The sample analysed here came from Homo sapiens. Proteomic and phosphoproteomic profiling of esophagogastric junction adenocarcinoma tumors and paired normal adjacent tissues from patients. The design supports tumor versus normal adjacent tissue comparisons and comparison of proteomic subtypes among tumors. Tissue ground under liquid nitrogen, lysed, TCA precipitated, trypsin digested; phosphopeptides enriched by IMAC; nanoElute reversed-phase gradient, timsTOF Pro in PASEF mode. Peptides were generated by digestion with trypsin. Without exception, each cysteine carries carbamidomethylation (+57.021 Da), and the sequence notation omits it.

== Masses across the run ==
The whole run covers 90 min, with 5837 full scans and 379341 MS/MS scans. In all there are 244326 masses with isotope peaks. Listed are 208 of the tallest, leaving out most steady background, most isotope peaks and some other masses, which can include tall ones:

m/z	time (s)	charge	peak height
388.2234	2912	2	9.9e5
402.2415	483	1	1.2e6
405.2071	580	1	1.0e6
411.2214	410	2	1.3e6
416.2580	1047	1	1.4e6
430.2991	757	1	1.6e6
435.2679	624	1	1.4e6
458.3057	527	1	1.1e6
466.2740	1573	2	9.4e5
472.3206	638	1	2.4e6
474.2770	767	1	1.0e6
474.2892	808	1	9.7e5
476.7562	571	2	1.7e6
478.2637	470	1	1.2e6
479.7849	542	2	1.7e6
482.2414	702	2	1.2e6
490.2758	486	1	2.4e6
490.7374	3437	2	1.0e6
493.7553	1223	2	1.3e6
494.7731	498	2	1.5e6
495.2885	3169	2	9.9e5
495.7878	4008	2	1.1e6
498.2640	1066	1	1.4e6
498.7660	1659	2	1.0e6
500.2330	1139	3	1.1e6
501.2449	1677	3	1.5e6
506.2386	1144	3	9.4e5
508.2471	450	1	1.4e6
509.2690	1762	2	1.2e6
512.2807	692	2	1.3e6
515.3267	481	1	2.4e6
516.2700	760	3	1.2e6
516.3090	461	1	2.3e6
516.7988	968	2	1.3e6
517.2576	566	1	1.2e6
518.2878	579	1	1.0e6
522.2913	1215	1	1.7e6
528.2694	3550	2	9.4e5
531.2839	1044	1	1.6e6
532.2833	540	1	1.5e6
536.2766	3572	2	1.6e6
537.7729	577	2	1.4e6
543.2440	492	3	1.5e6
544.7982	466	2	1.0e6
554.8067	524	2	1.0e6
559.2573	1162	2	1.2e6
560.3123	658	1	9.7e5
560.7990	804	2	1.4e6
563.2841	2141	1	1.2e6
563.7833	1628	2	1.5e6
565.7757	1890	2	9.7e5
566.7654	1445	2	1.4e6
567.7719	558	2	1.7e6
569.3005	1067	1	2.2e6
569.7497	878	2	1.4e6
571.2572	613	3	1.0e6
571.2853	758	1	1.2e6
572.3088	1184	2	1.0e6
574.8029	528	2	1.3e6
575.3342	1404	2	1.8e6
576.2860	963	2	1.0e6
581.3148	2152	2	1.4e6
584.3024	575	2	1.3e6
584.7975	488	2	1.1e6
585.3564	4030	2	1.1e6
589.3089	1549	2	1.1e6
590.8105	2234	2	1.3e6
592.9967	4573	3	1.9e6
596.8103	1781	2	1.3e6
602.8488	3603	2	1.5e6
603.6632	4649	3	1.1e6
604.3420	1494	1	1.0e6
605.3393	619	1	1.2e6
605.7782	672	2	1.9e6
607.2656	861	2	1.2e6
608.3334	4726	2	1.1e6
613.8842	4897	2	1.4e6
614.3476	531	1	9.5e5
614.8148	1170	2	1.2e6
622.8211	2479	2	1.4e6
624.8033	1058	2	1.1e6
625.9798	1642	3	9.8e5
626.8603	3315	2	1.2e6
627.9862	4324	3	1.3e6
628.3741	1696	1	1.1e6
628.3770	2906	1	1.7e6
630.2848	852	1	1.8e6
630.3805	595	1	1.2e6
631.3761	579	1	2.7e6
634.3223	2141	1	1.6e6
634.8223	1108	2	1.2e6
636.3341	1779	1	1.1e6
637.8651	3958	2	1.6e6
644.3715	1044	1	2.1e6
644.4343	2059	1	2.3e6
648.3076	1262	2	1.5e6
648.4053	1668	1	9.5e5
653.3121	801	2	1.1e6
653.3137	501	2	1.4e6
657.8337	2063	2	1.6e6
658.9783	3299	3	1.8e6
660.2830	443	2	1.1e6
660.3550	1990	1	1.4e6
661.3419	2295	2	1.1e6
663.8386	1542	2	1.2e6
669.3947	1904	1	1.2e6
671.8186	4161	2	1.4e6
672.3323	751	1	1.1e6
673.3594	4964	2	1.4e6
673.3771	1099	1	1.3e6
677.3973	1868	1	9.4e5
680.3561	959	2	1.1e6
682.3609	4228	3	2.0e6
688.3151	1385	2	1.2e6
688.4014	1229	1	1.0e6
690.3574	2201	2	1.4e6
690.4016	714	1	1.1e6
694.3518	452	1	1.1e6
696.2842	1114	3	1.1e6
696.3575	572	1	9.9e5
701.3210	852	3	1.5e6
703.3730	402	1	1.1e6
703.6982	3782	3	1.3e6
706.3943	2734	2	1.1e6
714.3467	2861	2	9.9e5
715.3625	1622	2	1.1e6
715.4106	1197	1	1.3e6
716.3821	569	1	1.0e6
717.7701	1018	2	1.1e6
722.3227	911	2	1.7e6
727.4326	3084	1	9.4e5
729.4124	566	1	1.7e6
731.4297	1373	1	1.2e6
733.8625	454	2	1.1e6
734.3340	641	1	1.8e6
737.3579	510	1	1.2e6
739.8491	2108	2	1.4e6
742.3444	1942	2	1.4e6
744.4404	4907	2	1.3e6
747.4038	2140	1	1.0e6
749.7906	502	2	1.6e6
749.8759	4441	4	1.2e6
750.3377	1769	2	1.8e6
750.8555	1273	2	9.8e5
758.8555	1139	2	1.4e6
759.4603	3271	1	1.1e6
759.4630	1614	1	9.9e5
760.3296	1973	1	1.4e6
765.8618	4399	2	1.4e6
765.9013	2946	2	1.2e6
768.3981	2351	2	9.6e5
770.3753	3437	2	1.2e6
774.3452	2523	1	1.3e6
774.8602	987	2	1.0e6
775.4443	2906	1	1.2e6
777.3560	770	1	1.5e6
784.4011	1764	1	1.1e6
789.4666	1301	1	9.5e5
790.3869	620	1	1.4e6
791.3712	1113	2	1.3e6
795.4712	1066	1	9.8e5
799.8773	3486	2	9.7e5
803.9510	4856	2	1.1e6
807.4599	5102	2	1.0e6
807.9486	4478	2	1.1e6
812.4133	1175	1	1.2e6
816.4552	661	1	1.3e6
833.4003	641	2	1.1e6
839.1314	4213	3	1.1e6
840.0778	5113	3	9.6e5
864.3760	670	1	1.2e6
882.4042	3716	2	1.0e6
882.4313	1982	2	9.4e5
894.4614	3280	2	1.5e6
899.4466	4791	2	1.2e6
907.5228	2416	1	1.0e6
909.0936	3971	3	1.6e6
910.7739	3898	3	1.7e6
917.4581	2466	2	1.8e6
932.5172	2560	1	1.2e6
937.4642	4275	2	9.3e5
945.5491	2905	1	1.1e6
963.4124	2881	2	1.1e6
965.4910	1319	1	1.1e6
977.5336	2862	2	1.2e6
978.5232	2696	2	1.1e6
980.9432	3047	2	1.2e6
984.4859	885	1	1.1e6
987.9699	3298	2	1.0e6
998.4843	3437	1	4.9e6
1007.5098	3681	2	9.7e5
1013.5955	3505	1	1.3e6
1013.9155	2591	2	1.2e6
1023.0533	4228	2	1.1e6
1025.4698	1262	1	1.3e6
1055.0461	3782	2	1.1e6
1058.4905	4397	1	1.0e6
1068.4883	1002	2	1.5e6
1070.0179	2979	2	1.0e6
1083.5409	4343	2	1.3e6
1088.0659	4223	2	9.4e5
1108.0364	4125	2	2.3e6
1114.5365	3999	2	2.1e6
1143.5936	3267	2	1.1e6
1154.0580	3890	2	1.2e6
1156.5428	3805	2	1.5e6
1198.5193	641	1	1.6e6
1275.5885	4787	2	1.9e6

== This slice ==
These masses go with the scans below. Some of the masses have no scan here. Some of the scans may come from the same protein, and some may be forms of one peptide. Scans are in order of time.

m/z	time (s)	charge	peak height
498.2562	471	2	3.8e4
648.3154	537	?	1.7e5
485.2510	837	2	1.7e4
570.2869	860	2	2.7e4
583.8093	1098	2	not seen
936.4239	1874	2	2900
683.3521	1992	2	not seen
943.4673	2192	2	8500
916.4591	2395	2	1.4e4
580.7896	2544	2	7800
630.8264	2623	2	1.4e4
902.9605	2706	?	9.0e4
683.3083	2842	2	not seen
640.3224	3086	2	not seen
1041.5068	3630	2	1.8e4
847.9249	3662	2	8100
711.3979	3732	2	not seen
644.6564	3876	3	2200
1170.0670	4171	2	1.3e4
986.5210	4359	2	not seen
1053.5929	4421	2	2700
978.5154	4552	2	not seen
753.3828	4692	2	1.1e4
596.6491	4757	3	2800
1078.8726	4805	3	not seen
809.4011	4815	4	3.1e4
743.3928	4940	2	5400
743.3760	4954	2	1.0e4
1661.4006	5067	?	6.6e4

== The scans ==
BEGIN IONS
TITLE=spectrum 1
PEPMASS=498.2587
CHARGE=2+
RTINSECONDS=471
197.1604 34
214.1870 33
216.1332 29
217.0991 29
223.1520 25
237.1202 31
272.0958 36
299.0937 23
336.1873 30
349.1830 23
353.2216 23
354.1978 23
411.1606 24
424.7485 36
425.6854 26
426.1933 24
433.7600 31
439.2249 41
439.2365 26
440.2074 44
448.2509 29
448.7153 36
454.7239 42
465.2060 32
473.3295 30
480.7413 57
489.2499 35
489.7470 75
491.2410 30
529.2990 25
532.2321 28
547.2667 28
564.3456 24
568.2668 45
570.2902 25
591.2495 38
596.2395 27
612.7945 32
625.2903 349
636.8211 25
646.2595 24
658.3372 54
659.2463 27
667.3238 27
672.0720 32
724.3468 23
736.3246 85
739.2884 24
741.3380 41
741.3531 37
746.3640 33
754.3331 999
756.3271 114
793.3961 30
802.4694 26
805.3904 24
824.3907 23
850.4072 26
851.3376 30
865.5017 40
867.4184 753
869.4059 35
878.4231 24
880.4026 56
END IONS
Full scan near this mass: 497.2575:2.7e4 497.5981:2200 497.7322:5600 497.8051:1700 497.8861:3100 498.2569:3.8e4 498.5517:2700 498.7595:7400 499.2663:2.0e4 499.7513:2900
Leading candidate: KLEGETYR, near certain
Marked peaks: 439.2249 y3, 568.2668 y4, 625.2903 y5, 754.3331 y6, 867.4184 y7, 658.3372 b6, 736.3246 y6-H2O, 353.2216 b3-H2O, 354.1978 b3-NH3, 214.1870 a2, 489.2499 prec-H2O++, 489.7470 prec-NH3++

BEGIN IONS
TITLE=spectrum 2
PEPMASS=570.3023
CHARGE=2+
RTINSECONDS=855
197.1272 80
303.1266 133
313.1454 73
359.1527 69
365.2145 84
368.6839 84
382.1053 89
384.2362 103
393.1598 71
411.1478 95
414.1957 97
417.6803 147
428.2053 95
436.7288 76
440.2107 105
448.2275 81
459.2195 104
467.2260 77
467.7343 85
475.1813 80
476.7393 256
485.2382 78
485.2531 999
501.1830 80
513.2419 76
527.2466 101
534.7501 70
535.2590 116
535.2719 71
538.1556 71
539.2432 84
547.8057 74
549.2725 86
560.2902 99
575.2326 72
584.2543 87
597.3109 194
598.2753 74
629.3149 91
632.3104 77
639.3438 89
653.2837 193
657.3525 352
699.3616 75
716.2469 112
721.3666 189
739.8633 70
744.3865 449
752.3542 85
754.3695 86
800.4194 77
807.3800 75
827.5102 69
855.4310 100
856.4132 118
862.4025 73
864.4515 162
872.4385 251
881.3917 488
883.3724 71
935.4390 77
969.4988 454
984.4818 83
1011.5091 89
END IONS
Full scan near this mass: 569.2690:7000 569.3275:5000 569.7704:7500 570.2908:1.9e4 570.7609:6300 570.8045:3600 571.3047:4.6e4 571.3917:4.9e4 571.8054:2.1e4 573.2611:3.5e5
Leading candidate: AVPQSPENVAK, very likely
Marked peaks: 657.3525 y6, 744.3865 y7, 872.4385 y8, 436.7288 y8++, 969.4988 y9, 485.2531 y9++, 639.3438 y6-H2O, 855.4310 y8-NH3, 476.7393 y9-NH3++, 414.1957 int. ENVA, 440.2107 int. PENV, 539.2432 int. PQSPE, 653.2837 int. PQSPEN

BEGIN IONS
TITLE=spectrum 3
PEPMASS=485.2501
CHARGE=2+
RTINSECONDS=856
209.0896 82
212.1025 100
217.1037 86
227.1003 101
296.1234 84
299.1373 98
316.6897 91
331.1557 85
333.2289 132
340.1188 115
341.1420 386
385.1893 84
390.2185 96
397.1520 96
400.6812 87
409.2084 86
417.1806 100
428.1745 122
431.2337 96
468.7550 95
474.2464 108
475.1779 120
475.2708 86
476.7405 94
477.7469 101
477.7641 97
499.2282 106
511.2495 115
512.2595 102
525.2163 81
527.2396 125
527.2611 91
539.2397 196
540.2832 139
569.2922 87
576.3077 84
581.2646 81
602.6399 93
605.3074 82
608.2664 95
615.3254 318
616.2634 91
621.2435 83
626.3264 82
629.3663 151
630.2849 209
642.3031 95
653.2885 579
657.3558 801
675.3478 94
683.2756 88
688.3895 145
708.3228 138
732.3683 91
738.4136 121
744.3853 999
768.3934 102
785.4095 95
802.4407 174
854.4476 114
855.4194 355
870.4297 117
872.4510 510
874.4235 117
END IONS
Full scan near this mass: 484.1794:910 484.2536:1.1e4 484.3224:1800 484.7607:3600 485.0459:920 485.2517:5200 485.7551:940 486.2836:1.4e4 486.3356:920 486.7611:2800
Relative to scan 2, the neutral mass is about 170.10 Da lighter. Shared peaks include that scan's y6, y7 and y8.
Leading candidate: PQSPENVAK, near certain
Marked peaks: 657.3558 y6, 744.3853 y7, 872.4510 y8, 539.2397 b5, 653.2885 b6, 854.4476 y8-H2O, 855.4194 y8-NH3, 209.0896 b2-NH3, 296.1234 b3-NH3, 511.2495 a5, 476.7405 prec-NH3++, 428.1745 int. SPEN

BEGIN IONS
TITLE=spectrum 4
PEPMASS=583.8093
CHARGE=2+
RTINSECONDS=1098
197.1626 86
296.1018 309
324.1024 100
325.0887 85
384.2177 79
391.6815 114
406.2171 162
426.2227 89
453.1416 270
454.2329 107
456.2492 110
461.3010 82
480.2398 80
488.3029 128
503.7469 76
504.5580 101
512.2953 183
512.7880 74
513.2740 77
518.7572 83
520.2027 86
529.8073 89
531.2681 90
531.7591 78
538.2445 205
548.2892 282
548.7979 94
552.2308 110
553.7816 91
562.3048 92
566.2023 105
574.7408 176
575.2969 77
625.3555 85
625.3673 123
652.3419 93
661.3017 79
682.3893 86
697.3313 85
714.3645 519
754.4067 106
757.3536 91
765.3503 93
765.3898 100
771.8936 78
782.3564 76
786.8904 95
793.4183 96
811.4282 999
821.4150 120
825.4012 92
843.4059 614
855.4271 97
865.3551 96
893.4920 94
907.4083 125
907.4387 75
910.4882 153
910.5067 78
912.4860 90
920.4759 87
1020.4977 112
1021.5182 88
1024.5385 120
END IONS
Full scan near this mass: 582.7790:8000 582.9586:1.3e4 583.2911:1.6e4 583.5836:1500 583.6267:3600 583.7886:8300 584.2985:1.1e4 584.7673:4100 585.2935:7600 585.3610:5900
Leading candidate: AANVGEHDLLK, near certain
Marked peaks: 488.3029 y4, 625.3673 y5, 754.4067 y6, 811.4282 y7, 406.2171 y7++, 910.5067 y8, 1024.5385 y9, 548.2892 y10++, 907.4387 b9, 1020.4977 b10, 793.4183 y7-H2O, 661.3017 b7-H2O, 575.2969 prec-NH3++

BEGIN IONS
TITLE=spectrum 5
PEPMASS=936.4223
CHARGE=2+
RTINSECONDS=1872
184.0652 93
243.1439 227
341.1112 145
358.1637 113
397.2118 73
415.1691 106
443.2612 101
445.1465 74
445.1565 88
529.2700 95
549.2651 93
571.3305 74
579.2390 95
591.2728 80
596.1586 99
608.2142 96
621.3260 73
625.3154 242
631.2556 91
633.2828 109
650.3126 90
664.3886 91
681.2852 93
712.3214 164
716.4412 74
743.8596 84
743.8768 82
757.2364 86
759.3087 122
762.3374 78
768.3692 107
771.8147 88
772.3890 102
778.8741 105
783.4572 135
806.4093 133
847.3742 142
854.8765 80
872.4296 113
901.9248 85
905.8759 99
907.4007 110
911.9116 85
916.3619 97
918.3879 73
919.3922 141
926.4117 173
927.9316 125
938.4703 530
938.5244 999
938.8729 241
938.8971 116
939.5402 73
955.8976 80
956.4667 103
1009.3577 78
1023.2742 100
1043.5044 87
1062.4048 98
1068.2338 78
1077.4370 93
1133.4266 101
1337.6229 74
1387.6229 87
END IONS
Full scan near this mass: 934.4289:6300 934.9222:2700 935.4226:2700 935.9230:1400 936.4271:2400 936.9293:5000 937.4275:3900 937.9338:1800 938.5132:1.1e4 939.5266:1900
Leading candidate: KNDQDNNSSMIDISYK, very likely
Marked peaks: 397.2118 y3, 625.3154 y5, 956.4667 y8, 1043.5044 y9, 243.1439 b2, 358.1637 b3, 916.3619 b8, 938.4703 y8-H2O

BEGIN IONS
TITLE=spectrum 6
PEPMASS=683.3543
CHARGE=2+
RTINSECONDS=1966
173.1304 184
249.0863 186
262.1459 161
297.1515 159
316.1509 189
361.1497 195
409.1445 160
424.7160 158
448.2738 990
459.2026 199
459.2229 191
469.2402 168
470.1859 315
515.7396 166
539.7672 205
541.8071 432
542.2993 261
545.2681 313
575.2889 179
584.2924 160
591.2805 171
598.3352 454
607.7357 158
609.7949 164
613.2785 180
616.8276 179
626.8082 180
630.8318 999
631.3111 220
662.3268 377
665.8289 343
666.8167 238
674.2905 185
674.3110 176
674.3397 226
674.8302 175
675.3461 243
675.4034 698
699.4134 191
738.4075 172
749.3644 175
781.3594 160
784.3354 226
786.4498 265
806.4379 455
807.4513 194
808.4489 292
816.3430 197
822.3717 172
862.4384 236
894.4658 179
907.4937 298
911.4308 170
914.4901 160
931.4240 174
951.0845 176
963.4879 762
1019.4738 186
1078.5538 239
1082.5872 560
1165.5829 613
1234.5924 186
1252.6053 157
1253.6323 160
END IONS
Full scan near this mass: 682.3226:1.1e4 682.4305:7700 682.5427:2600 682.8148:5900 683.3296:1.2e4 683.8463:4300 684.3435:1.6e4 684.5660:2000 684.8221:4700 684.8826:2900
Leading candidate: ISSGNTMNITISK, near certain
Marked peaks: 448.2738 y4, 675.4034 y6, 806.4379 y7, 907.4937 y8, 1078.5538 y10, 1165.5829 y11, 1252.6053 y12, 626.8082 y12++, 459.2229 b5, 1019.4738 b10, 1234.5924 y12-H2O, 674.2905 b7-NH3, 173.1304 a2, 674.3397 prec-H2O++, 674.8302 prec-NH3++

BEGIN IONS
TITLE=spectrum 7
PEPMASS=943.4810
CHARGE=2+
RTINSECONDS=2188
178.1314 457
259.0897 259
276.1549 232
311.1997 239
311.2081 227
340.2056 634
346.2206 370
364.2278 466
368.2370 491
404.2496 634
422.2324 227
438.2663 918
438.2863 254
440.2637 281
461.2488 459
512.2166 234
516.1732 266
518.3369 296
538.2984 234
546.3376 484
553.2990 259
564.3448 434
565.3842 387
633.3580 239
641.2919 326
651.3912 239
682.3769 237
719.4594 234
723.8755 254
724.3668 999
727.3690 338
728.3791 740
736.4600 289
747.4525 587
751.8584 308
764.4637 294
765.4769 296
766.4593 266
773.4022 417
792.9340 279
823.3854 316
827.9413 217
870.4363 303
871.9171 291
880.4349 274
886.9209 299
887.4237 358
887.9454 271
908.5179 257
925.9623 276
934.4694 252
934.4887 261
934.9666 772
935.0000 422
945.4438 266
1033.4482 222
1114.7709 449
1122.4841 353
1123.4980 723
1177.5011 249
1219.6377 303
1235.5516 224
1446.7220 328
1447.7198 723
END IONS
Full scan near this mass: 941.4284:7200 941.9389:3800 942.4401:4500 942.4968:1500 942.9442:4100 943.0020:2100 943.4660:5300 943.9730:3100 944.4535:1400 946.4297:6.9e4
Leading candidate: LHLSLSLGSGGEESDKEK, near certain
Marked peaks: 276.1549 y2, 404.2496 y3, 1122.4841 y11, 1235.5516 y12, 886.9209 y17++, 364.2278 b3, 564.3448 b5, 651.3912 b6, 764.4637 b7, 908.5179 b9, 870.4363 b17++, 346.2206 b3-H2O, 546.3376 b5-H2O, 934.4694 prec-H2O++, 934.9666 prec-NH3++, 887.4237 y17++ isotope

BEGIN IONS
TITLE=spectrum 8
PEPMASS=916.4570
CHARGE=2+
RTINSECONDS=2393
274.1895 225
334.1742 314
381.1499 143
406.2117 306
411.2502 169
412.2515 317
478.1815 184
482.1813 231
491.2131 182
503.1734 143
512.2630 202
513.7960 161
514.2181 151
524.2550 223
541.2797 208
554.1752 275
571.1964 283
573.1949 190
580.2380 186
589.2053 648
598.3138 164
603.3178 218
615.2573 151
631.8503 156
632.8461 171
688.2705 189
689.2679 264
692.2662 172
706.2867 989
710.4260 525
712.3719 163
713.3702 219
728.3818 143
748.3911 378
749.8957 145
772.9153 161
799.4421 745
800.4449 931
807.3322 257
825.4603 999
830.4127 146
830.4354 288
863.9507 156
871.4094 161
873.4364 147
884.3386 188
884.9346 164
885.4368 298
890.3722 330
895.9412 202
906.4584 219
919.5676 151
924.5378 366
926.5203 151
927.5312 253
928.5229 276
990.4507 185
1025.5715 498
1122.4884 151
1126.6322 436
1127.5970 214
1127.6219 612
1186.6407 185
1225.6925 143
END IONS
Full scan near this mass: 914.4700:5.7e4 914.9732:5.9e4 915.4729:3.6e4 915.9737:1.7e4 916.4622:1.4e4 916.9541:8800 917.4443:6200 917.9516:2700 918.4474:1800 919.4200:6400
Leading candidate: SSDSTEVTTVDLSVHVR, near certain
Marked peaks: 274.1895 y2, 411.2502 y3, 710.4260 y6, 825.4603 y7, 924.5378 y8, 1025.5715 y9, 1126.6322 y10, 1225.6925 y11, 728.3818 y13++, 478.1815 b5, 706.2867 b7, 807.3322 b8, 1122.4884 b11, 863.9507 y16-H2O++, 589.2053 b6-H2O, 688.2705 b7-H2O, 890.3722 b9-H2O

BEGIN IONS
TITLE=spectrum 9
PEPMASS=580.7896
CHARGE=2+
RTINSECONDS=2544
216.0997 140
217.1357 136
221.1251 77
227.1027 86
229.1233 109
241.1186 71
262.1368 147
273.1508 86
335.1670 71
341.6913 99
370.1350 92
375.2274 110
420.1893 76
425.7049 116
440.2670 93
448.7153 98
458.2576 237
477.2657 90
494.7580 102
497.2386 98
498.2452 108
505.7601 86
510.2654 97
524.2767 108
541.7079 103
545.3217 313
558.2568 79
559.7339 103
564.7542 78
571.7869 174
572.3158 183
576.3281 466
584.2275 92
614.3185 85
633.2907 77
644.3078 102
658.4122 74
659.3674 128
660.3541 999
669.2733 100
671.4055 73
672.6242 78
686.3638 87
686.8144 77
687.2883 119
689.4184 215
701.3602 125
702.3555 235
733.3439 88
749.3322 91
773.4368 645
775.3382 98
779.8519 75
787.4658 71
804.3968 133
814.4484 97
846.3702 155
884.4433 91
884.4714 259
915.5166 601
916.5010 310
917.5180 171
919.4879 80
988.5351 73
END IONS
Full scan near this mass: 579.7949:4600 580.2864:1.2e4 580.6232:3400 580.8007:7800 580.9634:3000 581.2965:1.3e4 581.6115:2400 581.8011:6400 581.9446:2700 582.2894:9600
Leading candidate: N[Deamidated]GSQIDAVLDK, near certain
Marked peaks: 262.1368 y2, 375.2274 y3, 545.3217 y5, 660.3541 y6, 773.4368 y7, 988.5351 y9, 687.2883 b7, 884.4714 y8-NH3, 370.1350 b4-H2O, 669.2733 b7-H2O, 571.7869 prec-H2O++

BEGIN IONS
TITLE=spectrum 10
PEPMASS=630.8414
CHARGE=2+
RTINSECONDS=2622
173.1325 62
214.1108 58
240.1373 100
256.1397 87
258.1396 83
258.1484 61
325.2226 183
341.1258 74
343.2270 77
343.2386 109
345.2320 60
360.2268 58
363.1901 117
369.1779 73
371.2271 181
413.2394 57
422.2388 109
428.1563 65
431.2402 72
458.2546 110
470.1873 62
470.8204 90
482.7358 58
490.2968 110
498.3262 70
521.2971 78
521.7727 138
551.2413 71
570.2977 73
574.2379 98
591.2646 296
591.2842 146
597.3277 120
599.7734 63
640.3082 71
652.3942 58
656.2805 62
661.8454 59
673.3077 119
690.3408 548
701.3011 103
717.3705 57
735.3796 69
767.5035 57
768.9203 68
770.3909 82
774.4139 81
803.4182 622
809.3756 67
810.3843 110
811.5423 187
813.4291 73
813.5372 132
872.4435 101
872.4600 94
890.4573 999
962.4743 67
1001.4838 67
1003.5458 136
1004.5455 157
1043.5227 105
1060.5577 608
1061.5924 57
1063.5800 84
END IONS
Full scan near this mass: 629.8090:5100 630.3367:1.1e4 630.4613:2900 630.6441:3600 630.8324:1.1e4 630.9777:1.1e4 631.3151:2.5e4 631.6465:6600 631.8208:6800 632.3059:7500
Leading candidate: SLGLSLVNNESK, near certain
Marked peaks: 363.1901 y3, 591.2646 y5, 690.3408 y6, 803.4182 y7, 890.4573 y8, 1003.5458 y9, 1060.5577 y10, 258.1484 b3, 371.2271 b4, 458.2546 b5, 574.2379 y5-NH3, 673.3077 y6-NH3, 872.4435 y8-H2O, 1043.5227 y10-NH3, 521.7727 y10-H2O++, 240.1373 b3-H2O, 652.3942 b7-H2O, 1004.5455 y9 isotope

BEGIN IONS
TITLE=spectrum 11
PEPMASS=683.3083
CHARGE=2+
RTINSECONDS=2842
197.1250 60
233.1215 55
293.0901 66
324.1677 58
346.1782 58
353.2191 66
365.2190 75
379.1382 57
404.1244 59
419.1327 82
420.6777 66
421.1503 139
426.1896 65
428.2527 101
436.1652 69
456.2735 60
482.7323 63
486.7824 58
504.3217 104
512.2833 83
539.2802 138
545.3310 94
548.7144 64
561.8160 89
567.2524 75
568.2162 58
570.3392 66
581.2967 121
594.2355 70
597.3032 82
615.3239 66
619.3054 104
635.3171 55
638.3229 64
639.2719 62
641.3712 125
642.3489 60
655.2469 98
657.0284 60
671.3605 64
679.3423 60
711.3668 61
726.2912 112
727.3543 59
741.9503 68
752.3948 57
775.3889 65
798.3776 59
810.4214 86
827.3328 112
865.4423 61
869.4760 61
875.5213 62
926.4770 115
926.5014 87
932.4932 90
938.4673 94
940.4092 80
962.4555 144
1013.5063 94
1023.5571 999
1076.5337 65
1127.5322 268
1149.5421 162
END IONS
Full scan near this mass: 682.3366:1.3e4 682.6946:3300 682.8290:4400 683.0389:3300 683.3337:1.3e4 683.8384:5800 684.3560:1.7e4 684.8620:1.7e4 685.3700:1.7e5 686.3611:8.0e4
Leading candidate: ADAPALTASFQCN, very likely
Marked peaks: 293.0901 y2, 421.1503 y3, 568.2162 y4, 655.2469 y5, 726.2912 y6, 827.3328 y7, 940.4092 y8, 539.2802 b6, 711.3668 b8, 404.1244 y3-NH3

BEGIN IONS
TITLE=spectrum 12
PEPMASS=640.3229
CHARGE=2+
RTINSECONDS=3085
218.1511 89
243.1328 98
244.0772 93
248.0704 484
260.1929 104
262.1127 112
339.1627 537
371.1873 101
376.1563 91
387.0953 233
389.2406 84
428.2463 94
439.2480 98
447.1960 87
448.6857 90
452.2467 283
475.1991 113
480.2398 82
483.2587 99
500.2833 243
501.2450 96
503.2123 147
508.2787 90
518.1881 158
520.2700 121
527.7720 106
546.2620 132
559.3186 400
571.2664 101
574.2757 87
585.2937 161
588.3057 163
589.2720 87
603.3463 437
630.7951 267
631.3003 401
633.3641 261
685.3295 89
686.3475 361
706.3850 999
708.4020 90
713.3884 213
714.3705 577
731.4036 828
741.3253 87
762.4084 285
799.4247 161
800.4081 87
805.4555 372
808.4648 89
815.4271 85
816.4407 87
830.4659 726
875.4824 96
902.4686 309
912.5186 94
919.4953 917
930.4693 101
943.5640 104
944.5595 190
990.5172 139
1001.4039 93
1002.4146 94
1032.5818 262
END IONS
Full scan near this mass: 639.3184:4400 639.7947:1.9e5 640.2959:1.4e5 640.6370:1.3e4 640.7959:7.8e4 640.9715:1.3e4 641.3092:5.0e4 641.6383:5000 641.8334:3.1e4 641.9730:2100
Leading candidate: SCLNVFNNLAK, near certain
Marked peaks: 218.1511 y2, 559.3186 y5, 706.3850 y6, 805.4555 y7, 919.4953 y8, 1032.5818 y9, 248.0704 b2, 475.1991 b4, 574.2757 b5, 428.2463 y4-NH3, 902.4686 y8-NH3, 508.2787 y9-NH3++, 588.3057 y10-NH3++

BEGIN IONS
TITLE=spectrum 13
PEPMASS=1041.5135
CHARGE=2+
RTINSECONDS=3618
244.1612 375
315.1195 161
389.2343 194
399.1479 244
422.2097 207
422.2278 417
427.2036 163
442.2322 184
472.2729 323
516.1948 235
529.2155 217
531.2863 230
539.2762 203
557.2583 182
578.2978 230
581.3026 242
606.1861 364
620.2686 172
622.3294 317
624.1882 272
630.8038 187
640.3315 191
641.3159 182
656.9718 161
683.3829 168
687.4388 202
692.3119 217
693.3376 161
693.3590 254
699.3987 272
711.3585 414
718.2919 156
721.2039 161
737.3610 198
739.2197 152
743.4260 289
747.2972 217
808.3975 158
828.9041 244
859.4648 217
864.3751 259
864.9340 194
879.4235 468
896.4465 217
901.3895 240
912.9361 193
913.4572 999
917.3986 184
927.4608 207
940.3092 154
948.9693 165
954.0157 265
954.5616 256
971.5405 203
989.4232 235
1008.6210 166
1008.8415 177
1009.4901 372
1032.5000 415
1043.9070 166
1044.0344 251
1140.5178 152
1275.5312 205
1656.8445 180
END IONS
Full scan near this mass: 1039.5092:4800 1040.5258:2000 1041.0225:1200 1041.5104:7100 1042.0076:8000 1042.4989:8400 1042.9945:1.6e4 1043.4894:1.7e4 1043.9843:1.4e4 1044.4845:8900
Against scan 11, this peptide measures about 716.41 Da heavier. The peaks in common include that scan's b6 and b8. Shifted by that mass: that scan's y2 to 1009.4901 (y9 here), y8 to 1656.8445 (y15 here).
Leading candidate: ADAPALTASFQCNLSLSTSK, very likely
Marked peaks: 422.2278 y4, 622.3294 y6, 1009.4901 y9, 1656.8445 y15, 828.9041 y15++, 912.9361 y17++, 539.2762 b6, 640.3315 b7, 711.3585 b8, 693.3590 b8-H2O, 927.4608 b10-H2O, 1032.5000 prec-H2O++

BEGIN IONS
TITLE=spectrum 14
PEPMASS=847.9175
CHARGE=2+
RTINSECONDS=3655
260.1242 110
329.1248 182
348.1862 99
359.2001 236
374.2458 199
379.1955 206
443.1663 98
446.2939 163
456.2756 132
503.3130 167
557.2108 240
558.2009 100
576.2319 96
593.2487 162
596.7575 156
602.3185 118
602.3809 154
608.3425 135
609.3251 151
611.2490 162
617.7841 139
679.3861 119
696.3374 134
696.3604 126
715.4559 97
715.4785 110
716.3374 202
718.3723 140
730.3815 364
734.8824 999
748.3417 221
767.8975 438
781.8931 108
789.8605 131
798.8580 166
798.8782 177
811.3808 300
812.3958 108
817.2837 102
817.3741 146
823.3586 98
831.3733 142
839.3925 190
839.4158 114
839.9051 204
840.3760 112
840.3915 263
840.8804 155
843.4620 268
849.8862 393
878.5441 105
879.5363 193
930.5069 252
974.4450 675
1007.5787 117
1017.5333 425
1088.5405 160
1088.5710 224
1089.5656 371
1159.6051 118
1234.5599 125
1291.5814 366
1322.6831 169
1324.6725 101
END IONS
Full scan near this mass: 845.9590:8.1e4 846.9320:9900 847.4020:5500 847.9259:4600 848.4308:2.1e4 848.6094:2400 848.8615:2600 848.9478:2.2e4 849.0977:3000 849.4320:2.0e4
Leading candidate: CPANNMEYLVGVSIK, near certain
Marked peaks: 446.2939 y4, 503.3130 y5, 602.3809 y6, 715.4785 y7, 878.5441 y8, 1007.5787 y9, 767.8975 y14++, 329.1248 b3, 443.1663 b4, 557.2108 b5, 817.2837 b7, 839.3925 prec-NH3++

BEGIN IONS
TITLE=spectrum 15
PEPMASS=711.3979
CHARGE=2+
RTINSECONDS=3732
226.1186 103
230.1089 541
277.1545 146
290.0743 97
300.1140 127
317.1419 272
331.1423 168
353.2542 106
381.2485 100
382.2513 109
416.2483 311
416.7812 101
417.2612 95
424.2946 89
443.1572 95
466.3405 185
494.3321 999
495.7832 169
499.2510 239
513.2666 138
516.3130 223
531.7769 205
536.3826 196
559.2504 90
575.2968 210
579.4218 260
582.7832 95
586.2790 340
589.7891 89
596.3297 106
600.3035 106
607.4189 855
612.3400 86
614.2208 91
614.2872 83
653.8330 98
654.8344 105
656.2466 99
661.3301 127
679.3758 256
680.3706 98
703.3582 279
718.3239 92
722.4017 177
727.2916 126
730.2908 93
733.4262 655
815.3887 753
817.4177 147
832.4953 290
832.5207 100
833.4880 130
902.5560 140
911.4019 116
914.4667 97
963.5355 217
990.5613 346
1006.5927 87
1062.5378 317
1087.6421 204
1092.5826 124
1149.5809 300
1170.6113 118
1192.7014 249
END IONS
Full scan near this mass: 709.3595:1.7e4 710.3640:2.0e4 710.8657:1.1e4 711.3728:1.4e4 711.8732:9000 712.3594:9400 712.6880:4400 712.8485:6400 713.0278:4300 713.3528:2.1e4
Leading candidate: APVIIIPQSSVSPN, near certain
Marked peaks: 230.1089 y2, 317.1419 y3, 718.3239 y7, 815.3887 y8, 381.2485 b4, 494.3321 b5, 607.4189 b6, 832.5207 b8, 1006.5927 b10, 1192.7014 b12, 300.1140 y3-NH3, 1087.6421 b11-H2O, 353.2542 a4, 466.3405 a5, 579.4218 a6, 499.2510 int. PQSSV, 536.3826 int. PVIII, 586.2790 int. PQSSVS

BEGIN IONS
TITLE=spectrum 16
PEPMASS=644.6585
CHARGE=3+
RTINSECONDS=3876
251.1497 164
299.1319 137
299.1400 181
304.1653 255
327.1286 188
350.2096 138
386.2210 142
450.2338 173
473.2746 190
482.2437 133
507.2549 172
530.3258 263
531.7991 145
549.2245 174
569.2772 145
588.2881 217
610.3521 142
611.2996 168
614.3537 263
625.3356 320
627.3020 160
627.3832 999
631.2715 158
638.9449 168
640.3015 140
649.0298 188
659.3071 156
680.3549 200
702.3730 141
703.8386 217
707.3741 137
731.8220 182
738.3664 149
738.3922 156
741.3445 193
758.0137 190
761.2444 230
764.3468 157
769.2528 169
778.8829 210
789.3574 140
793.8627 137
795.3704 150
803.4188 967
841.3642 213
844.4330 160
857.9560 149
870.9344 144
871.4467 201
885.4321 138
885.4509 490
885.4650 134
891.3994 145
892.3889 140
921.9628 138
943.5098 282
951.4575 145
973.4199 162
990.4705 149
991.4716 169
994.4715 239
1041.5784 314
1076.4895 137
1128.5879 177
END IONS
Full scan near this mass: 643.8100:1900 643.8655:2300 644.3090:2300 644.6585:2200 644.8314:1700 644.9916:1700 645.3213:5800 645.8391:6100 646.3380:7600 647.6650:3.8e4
Leading candidate: YYNEIHAVWEPLIER, near certain
Marked peaks: 304.1653 y2, 530.3258 y4, 627.3832 y5, 1041.5784 y8, 625.3356 y10++, 803.4188 y13++, 327.1286 b2, 891.3994 b7, 990.4705 b8, 610.3521 y5-NH3, 870.9344 b14-NH3++, 299.1400 a2, 991.4716 b8 isotope

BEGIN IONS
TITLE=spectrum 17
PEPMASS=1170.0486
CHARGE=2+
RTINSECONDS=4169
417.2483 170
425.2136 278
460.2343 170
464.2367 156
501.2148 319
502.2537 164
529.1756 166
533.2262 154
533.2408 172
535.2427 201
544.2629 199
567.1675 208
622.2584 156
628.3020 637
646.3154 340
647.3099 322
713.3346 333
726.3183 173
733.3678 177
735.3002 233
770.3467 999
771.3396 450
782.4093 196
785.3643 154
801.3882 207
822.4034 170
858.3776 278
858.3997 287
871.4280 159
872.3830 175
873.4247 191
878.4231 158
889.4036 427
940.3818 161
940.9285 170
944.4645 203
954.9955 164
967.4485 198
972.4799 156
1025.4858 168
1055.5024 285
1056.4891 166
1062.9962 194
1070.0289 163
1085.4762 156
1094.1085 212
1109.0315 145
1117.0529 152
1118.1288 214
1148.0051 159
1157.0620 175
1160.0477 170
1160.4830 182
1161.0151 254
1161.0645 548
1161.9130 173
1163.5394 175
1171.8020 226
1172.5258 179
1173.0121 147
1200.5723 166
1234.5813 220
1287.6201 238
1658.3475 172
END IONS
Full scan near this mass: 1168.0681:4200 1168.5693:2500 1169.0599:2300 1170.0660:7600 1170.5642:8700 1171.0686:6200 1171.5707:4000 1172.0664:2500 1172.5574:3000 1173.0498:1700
Leading candidate: ISTSAWSSSFSLDTVGSYGCVK, toss-up
Marked peaks: 713.3346 y6, 770.3467 y7, 1085.4762 y10, 460.2343 b5, 646.3154 b6, 967.4485 y18-NH3++, 628.3020 b6-H2O, 889.4036 b9-H2O, 1161.0645 prec-H2O++

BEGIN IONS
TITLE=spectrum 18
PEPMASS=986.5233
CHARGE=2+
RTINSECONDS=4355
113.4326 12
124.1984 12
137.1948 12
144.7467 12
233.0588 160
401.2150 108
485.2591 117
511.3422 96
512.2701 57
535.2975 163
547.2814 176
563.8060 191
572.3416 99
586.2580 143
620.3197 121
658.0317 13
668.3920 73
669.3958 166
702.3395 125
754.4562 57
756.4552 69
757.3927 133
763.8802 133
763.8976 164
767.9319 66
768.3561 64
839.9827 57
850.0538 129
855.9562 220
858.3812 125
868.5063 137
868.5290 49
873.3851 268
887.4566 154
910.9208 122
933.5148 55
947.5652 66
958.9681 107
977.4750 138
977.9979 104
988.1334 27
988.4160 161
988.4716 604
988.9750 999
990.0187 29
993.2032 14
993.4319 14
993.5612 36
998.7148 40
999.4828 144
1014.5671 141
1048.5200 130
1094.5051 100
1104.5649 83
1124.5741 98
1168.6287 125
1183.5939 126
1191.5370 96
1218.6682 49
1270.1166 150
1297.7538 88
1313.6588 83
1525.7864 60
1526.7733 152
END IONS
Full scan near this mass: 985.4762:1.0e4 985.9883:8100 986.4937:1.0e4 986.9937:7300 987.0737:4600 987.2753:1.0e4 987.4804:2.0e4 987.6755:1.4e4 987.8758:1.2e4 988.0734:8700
Leading candidate: FSLVPMEHYSLPPVIDK, very likely
Marked peaks: 668.3920 y6, 868.5063 y8, 1168.6287 y10, 1191.5370 b10, 855.9562 b15++, 977.9979 prec-NH3++

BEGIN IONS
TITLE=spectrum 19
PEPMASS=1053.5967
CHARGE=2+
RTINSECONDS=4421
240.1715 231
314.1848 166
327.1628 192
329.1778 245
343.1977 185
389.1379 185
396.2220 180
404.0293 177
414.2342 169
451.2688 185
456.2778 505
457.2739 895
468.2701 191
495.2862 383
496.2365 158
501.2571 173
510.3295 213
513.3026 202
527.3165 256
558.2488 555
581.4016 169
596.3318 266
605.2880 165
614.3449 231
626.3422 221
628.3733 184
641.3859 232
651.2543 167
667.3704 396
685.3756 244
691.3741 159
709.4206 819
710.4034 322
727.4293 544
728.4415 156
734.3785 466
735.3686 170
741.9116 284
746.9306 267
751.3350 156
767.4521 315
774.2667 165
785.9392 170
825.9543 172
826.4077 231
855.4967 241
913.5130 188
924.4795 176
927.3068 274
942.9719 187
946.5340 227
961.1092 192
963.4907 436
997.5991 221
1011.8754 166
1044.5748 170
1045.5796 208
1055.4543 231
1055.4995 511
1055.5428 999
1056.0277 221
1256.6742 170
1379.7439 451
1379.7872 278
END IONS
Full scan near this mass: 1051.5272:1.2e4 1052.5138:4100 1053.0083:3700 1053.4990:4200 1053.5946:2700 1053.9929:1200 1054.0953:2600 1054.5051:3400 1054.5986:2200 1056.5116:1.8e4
Leading candidate: TILQASLPQNDIEILKPVN, very likely
Marked peaks: 329.1778 y3, 457.2739 y4, 1379.7439 y12, 825.9543 y15++, 946.5340 y17++, 456.2778 b4, 527.3165 b5, 614.3449 b6, 727.4293 b7, 596.3318 b6-H2O, 709.4206 b7-H2O, 710.4034 b7-NH3, 1044.5748 prec-H2O++

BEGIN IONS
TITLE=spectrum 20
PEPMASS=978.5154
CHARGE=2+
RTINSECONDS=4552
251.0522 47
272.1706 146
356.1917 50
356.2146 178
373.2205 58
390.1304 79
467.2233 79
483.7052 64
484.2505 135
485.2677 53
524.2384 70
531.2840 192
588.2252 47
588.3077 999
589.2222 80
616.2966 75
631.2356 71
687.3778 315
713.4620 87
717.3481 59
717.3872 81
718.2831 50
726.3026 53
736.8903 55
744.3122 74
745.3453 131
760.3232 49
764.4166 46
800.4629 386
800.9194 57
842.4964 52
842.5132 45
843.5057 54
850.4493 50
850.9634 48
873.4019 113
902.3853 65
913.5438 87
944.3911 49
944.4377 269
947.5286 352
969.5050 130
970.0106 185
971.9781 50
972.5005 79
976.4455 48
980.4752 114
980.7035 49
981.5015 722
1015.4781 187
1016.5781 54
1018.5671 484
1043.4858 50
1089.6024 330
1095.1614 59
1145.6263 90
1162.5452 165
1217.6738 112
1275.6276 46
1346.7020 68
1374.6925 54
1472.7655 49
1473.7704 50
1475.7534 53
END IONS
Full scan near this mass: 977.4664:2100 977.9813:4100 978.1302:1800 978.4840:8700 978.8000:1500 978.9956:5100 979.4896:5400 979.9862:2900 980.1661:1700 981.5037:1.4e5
Leading candidate: QGAVQGPEEFAEGLVIGVR, toss-up
Marked peaks: 713.4620 y7, 842.5132 y8, 913.5438 y9, 1472.7655 y14, 736.8903 y14++, 800.9194 y15++, 850.4493 y16++, 356.1917 b4, 484.2505 b5, 1043.4858 b10, 467.2233 b5-NH3, 524.2384 b6-NH3, 1015.4781 a10, 969.5050 prec-H2O++, 970.0106 prec-NH3++, 1473.7704 y14 isotope

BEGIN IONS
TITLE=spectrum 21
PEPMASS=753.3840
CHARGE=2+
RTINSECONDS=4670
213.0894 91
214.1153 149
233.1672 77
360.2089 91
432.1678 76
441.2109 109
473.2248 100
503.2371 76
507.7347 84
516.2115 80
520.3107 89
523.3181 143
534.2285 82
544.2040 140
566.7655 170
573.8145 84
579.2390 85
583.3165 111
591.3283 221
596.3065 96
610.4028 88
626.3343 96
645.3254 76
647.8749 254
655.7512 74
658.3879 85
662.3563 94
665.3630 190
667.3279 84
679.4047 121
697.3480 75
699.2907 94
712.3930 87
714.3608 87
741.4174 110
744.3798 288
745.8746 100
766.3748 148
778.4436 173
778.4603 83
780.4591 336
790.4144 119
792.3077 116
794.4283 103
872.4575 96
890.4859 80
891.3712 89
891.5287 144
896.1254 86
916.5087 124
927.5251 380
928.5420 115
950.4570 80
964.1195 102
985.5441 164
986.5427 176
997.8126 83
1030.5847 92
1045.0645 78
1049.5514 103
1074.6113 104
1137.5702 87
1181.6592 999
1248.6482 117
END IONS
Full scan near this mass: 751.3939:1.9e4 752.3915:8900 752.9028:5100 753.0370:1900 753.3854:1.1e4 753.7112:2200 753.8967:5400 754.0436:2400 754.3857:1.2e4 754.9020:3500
Leading candidate: QESSFFTLTIVPH, likely
Marked peaks: 679.4047 y6, 780.4591 y7, 927.5251 y8, 1074.6113 y9, 1248.6482 y11, 432.1678 b4, 579.2390 b5, 744.3798 prec-H2O++

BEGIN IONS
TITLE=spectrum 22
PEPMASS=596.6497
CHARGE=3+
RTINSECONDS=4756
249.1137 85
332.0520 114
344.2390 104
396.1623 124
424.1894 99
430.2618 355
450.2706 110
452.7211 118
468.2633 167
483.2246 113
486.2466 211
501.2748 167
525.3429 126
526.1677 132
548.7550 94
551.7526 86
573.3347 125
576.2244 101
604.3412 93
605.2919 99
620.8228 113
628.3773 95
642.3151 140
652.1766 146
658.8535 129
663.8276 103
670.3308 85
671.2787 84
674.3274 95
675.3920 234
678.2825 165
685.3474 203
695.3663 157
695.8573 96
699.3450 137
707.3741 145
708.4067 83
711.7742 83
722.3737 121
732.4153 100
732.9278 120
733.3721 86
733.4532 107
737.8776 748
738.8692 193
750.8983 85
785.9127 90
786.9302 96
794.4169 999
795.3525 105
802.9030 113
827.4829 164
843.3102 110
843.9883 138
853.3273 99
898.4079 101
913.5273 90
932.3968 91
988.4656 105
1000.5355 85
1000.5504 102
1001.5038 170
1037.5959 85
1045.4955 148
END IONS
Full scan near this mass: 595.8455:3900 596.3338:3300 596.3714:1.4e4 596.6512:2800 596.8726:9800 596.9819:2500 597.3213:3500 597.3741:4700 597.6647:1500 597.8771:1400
Leading candidate: SILSFFEHFHISPVK, likely
Marked peaks: 430.2618 y4, 827.4829 y7, 620.8228 y10++, 737.8776 y12++, 794.4169 y13++, 695.3663 b6, 525.3429 y5-H2O, 685.3474 y11-H2O++, 785.9127 y13-NH3++

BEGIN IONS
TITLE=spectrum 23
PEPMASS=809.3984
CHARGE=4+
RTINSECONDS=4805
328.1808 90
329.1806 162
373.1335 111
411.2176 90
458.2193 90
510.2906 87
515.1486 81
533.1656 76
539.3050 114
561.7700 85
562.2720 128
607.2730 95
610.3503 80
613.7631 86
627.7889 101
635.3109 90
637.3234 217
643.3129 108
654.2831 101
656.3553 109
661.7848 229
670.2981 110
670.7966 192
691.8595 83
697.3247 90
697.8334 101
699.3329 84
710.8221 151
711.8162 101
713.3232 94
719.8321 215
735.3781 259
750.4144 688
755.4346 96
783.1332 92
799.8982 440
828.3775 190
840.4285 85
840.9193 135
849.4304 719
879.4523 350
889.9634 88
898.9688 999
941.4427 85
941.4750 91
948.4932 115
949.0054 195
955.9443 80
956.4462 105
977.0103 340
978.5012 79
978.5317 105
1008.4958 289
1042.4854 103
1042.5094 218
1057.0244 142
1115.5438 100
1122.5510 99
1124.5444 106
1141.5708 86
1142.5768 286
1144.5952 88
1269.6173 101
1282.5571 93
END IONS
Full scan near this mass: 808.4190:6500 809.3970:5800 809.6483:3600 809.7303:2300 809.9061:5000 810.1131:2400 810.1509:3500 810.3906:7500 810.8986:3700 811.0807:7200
Leading candidate: GIEHSLIEENCGVVVESIQVTLECGLGHR, near certain
Marked peaks: 539.3050 y5, 699.3329 y6, 828.3775 y7, 941.4750 y8, 1042.5094 y9, 1141.5708 y10, 1269.6173 y11, 635.3109 y11++, 691.8595 y12++, 735.3781 y13++, 799.8982 y14++, 849.4304 y15++, 898.9688 y16++, 948.4932 y17++, 977.0103 y18++, 1057.0244 y19++, 637.3234 b6, 750.4144 b7, 879.4523 b8, 1008.4958 b9, 1122.5510 b10, 561.7700 b10++, 1282.5571 b11, 670.2981 b12++, 719.8321 b13++, 1124.5444 y10-NH3, 840.4285 y15-H2O++, 840.9193 y15-NH3++, 889.9634 y16-H2O++, 661.7848 b12-NH3++, 710.8221 b13-H2O++, 329.1806 int. SIQ, 373.1335 int. EEN, 458.2193 int. ESIQ, 533.1656 int. EENC

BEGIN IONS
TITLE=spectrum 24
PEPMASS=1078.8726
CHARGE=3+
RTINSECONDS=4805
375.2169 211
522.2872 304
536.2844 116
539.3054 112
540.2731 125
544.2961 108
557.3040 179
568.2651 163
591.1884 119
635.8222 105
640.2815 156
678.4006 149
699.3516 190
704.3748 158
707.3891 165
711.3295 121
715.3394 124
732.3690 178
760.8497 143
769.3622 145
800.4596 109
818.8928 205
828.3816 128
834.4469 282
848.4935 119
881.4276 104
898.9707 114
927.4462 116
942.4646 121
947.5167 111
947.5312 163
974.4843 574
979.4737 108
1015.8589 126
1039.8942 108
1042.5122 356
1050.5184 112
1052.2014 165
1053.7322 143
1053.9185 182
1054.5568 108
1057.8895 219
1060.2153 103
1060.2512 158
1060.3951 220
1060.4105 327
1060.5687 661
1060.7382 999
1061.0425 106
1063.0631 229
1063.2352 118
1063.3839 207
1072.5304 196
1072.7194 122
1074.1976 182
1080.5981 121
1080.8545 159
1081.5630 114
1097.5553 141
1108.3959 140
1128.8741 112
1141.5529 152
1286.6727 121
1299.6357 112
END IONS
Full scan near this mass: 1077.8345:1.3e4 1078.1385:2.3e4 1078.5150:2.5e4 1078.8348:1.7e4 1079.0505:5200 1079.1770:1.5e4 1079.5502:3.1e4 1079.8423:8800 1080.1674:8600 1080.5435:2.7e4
Same neutral mass as scan 23, in a different charge state and at about the same time. The peaks in common include scan 23's y5, y7, y9 and y16++.
Leading candidate: GIEHSLIEENCGVVVESIQVTLECGLGHR, very likely
Marked peaks: 539.3054 y5, 828.3816 y7, 1042.5122 y9, 898.9707 y16++, 1299.6357 y23++, 711.3295 b13-NH3++, 760.8497 b14-NH3++, 974.4843 b18-H2O++

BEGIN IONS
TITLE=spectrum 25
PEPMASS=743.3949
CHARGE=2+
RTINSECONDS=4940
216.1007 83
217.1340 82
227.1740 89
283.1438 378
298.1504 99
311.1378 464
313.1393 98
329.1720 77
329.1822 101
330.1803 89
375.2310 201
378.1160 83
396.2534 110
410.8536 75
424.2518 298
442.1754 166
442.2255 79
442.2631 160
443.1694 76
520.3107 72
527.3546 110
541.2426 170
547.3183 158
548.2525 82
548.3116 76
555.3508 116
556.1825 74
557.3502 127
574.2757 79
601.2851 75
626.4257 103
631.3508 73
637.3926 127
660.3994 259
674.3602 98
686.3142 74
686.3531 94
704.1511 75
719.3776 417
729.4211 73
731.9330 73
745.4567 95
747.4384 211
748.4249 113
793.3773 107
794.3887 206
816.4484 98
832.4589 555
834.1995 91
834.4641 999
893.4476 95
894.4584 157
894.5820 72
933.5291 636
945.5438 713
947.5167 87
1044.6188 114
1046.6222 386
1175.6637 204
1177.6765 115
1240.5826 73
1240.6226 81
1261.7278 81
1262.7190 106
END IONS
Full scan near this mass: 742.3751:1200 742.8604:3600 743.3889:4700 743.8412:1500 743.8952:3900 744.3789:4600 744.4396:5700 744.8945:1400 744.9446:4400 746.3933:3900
Leading candidate: YFMVLIQEMALK, very likely
Marked peaks: 719.3776 y6, 832.4589 y7, 945.5438 y8, 1044.6188 y9, 1175.6637 y10, 311.1378 b2, 442.1754 b3, 541.2426 b4, 283.1438 a2

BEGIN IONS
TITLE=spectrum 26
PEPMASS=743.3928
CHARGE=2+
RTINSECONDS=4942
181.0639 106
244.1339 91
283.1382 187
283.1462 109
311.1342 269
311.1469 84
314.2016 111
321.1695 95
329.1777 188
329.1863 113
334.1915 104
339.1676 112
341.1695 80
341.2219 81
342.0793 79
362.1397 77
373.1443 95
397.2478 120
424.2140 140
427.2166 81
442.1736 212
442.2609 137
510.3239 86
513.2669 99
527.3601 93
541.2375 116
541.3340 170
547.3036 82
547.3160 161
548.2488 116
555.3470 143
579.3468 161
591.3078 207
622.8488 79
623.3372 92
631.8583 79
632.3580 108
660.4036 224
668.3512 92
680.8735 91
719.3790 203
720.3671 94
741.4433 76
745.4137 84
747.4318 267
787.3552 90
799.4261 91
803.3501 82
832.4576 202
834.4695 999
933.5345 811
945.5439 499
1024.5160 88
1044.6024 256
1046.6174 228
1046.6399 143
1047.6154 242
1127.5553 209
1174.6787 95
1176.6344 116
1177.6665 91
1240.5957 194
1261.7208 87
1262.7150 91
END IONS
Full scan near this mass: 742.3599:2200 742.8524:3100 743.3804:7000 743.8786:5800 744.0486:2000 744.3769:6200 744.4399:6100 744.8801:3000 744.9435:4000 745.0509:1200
Same precursor as scan 25 and at about the same time. Shared peaks include that scan's b2, b3, b4, y6, y7, y8 and y9.
Leading candidate: YFMVLIQEMALK, near certain
Marked peaks: 591.3078 y5, 719.3790 y6, 832.4576 y7, 945.5439 y8, 1044.6024 y9, 311.1342 b2, 442.1736 b3, 541.2375 b4, 1024.5160 b8, 314.2016 y3-NH3, 283.1462 a2

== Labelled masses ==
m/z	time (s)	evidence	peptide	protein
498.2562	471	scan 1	KLEGETYR	VPS13C
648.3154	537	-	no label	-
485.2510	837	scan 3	PQSPENVAK	VPS13C
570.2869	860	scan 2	AVPQSPENVAK	VPS13C
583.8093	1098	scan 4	AANVGEHDLLK	VPS13C
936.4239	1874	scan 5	KNDQDNNSSMIDISYK	VPS13C
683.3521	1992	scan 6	ISSGNTMNITISK	VPS13C
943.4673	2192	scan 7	LHLSLSLGSGGEESDKEK	VPS13C
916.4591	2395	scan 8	SSDSTEVTTVDLSVHVR	VPS13C
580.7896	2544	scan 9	N[Deamidated]GSQIDAVLDK	VPS13C
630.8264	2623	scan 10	SLGLSLVNNESK	VPS13C
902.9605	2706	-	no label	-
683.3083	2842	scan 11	ADAPALTASFQCN	VPS13C
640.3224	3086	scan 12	SCLNVFNNLAK	VPS13C
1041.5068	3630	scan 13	ADAPALTASFQCNLSLSTSK	VPS13C
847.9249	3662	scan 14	CPANNMEYLVGVSIK	VPS13C
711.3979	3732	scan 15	APVIIIPQSSVSPN	VPS13C
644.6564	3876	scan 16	YYNEIHAVWEPLIER	VPS13C
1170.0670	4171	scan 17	ISTSAWSSSFSLDTVGSYGCVK (uncertain)	VPS13C, if the peptide is right
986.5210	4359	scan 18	FSLVPMEHYSLPPVIDK	VPS13C
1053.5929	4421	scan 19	TILQASLPQNDIEILKPVN	VPS13C
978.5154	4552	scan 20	QGAVQGPEEFAEGLVIGVR (uncertain)	VPS13C, if the peptide is right
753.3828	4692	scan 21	QESSFFTLTIVPH (uncertain)	VPS13C, if the peptide is right
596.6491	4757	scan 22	SILSFFEHFHISPVK (uncertain)	VPS13C, if the peptide is right
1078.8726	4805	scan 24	GIEHSLIEENCGVVVESIQVTLECGLGHR	VPS13C
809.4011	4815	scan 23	GIEHSLIEENCGVVVESIQVTLECGLGHR	VPS13C
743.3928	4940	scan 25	YFMVLIQEMALK	VPS13C
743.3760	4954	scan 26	YFMVLIQEMALK	VPS13C
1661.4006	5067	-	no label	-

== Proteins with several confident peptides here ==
- Scans 1, 2, 3, 4, 5, 6, 7, 8, 9, 10, 11, 12, 13, 14, 15, 16, 18, 19, 23, 24, 25 and 26: 20 peptides of Intermembrane lipid transfer protein VPS13C (VPS13C, Q709C8). These scans cover residues 1762-1775, 1790-1806, 1819-1837, 2018-2033, 2037-2047, 2067-2077, 2123-2142, 2266-2294, 2328-2342, 2381-2404, 2742-2758, 2842-2856, 3025-3035, 3093-3104, 3260-3271, 3335-3352 and 3626-3633 of its 3753 residues. Scans 17, 20, 21 and 22 may belong here too.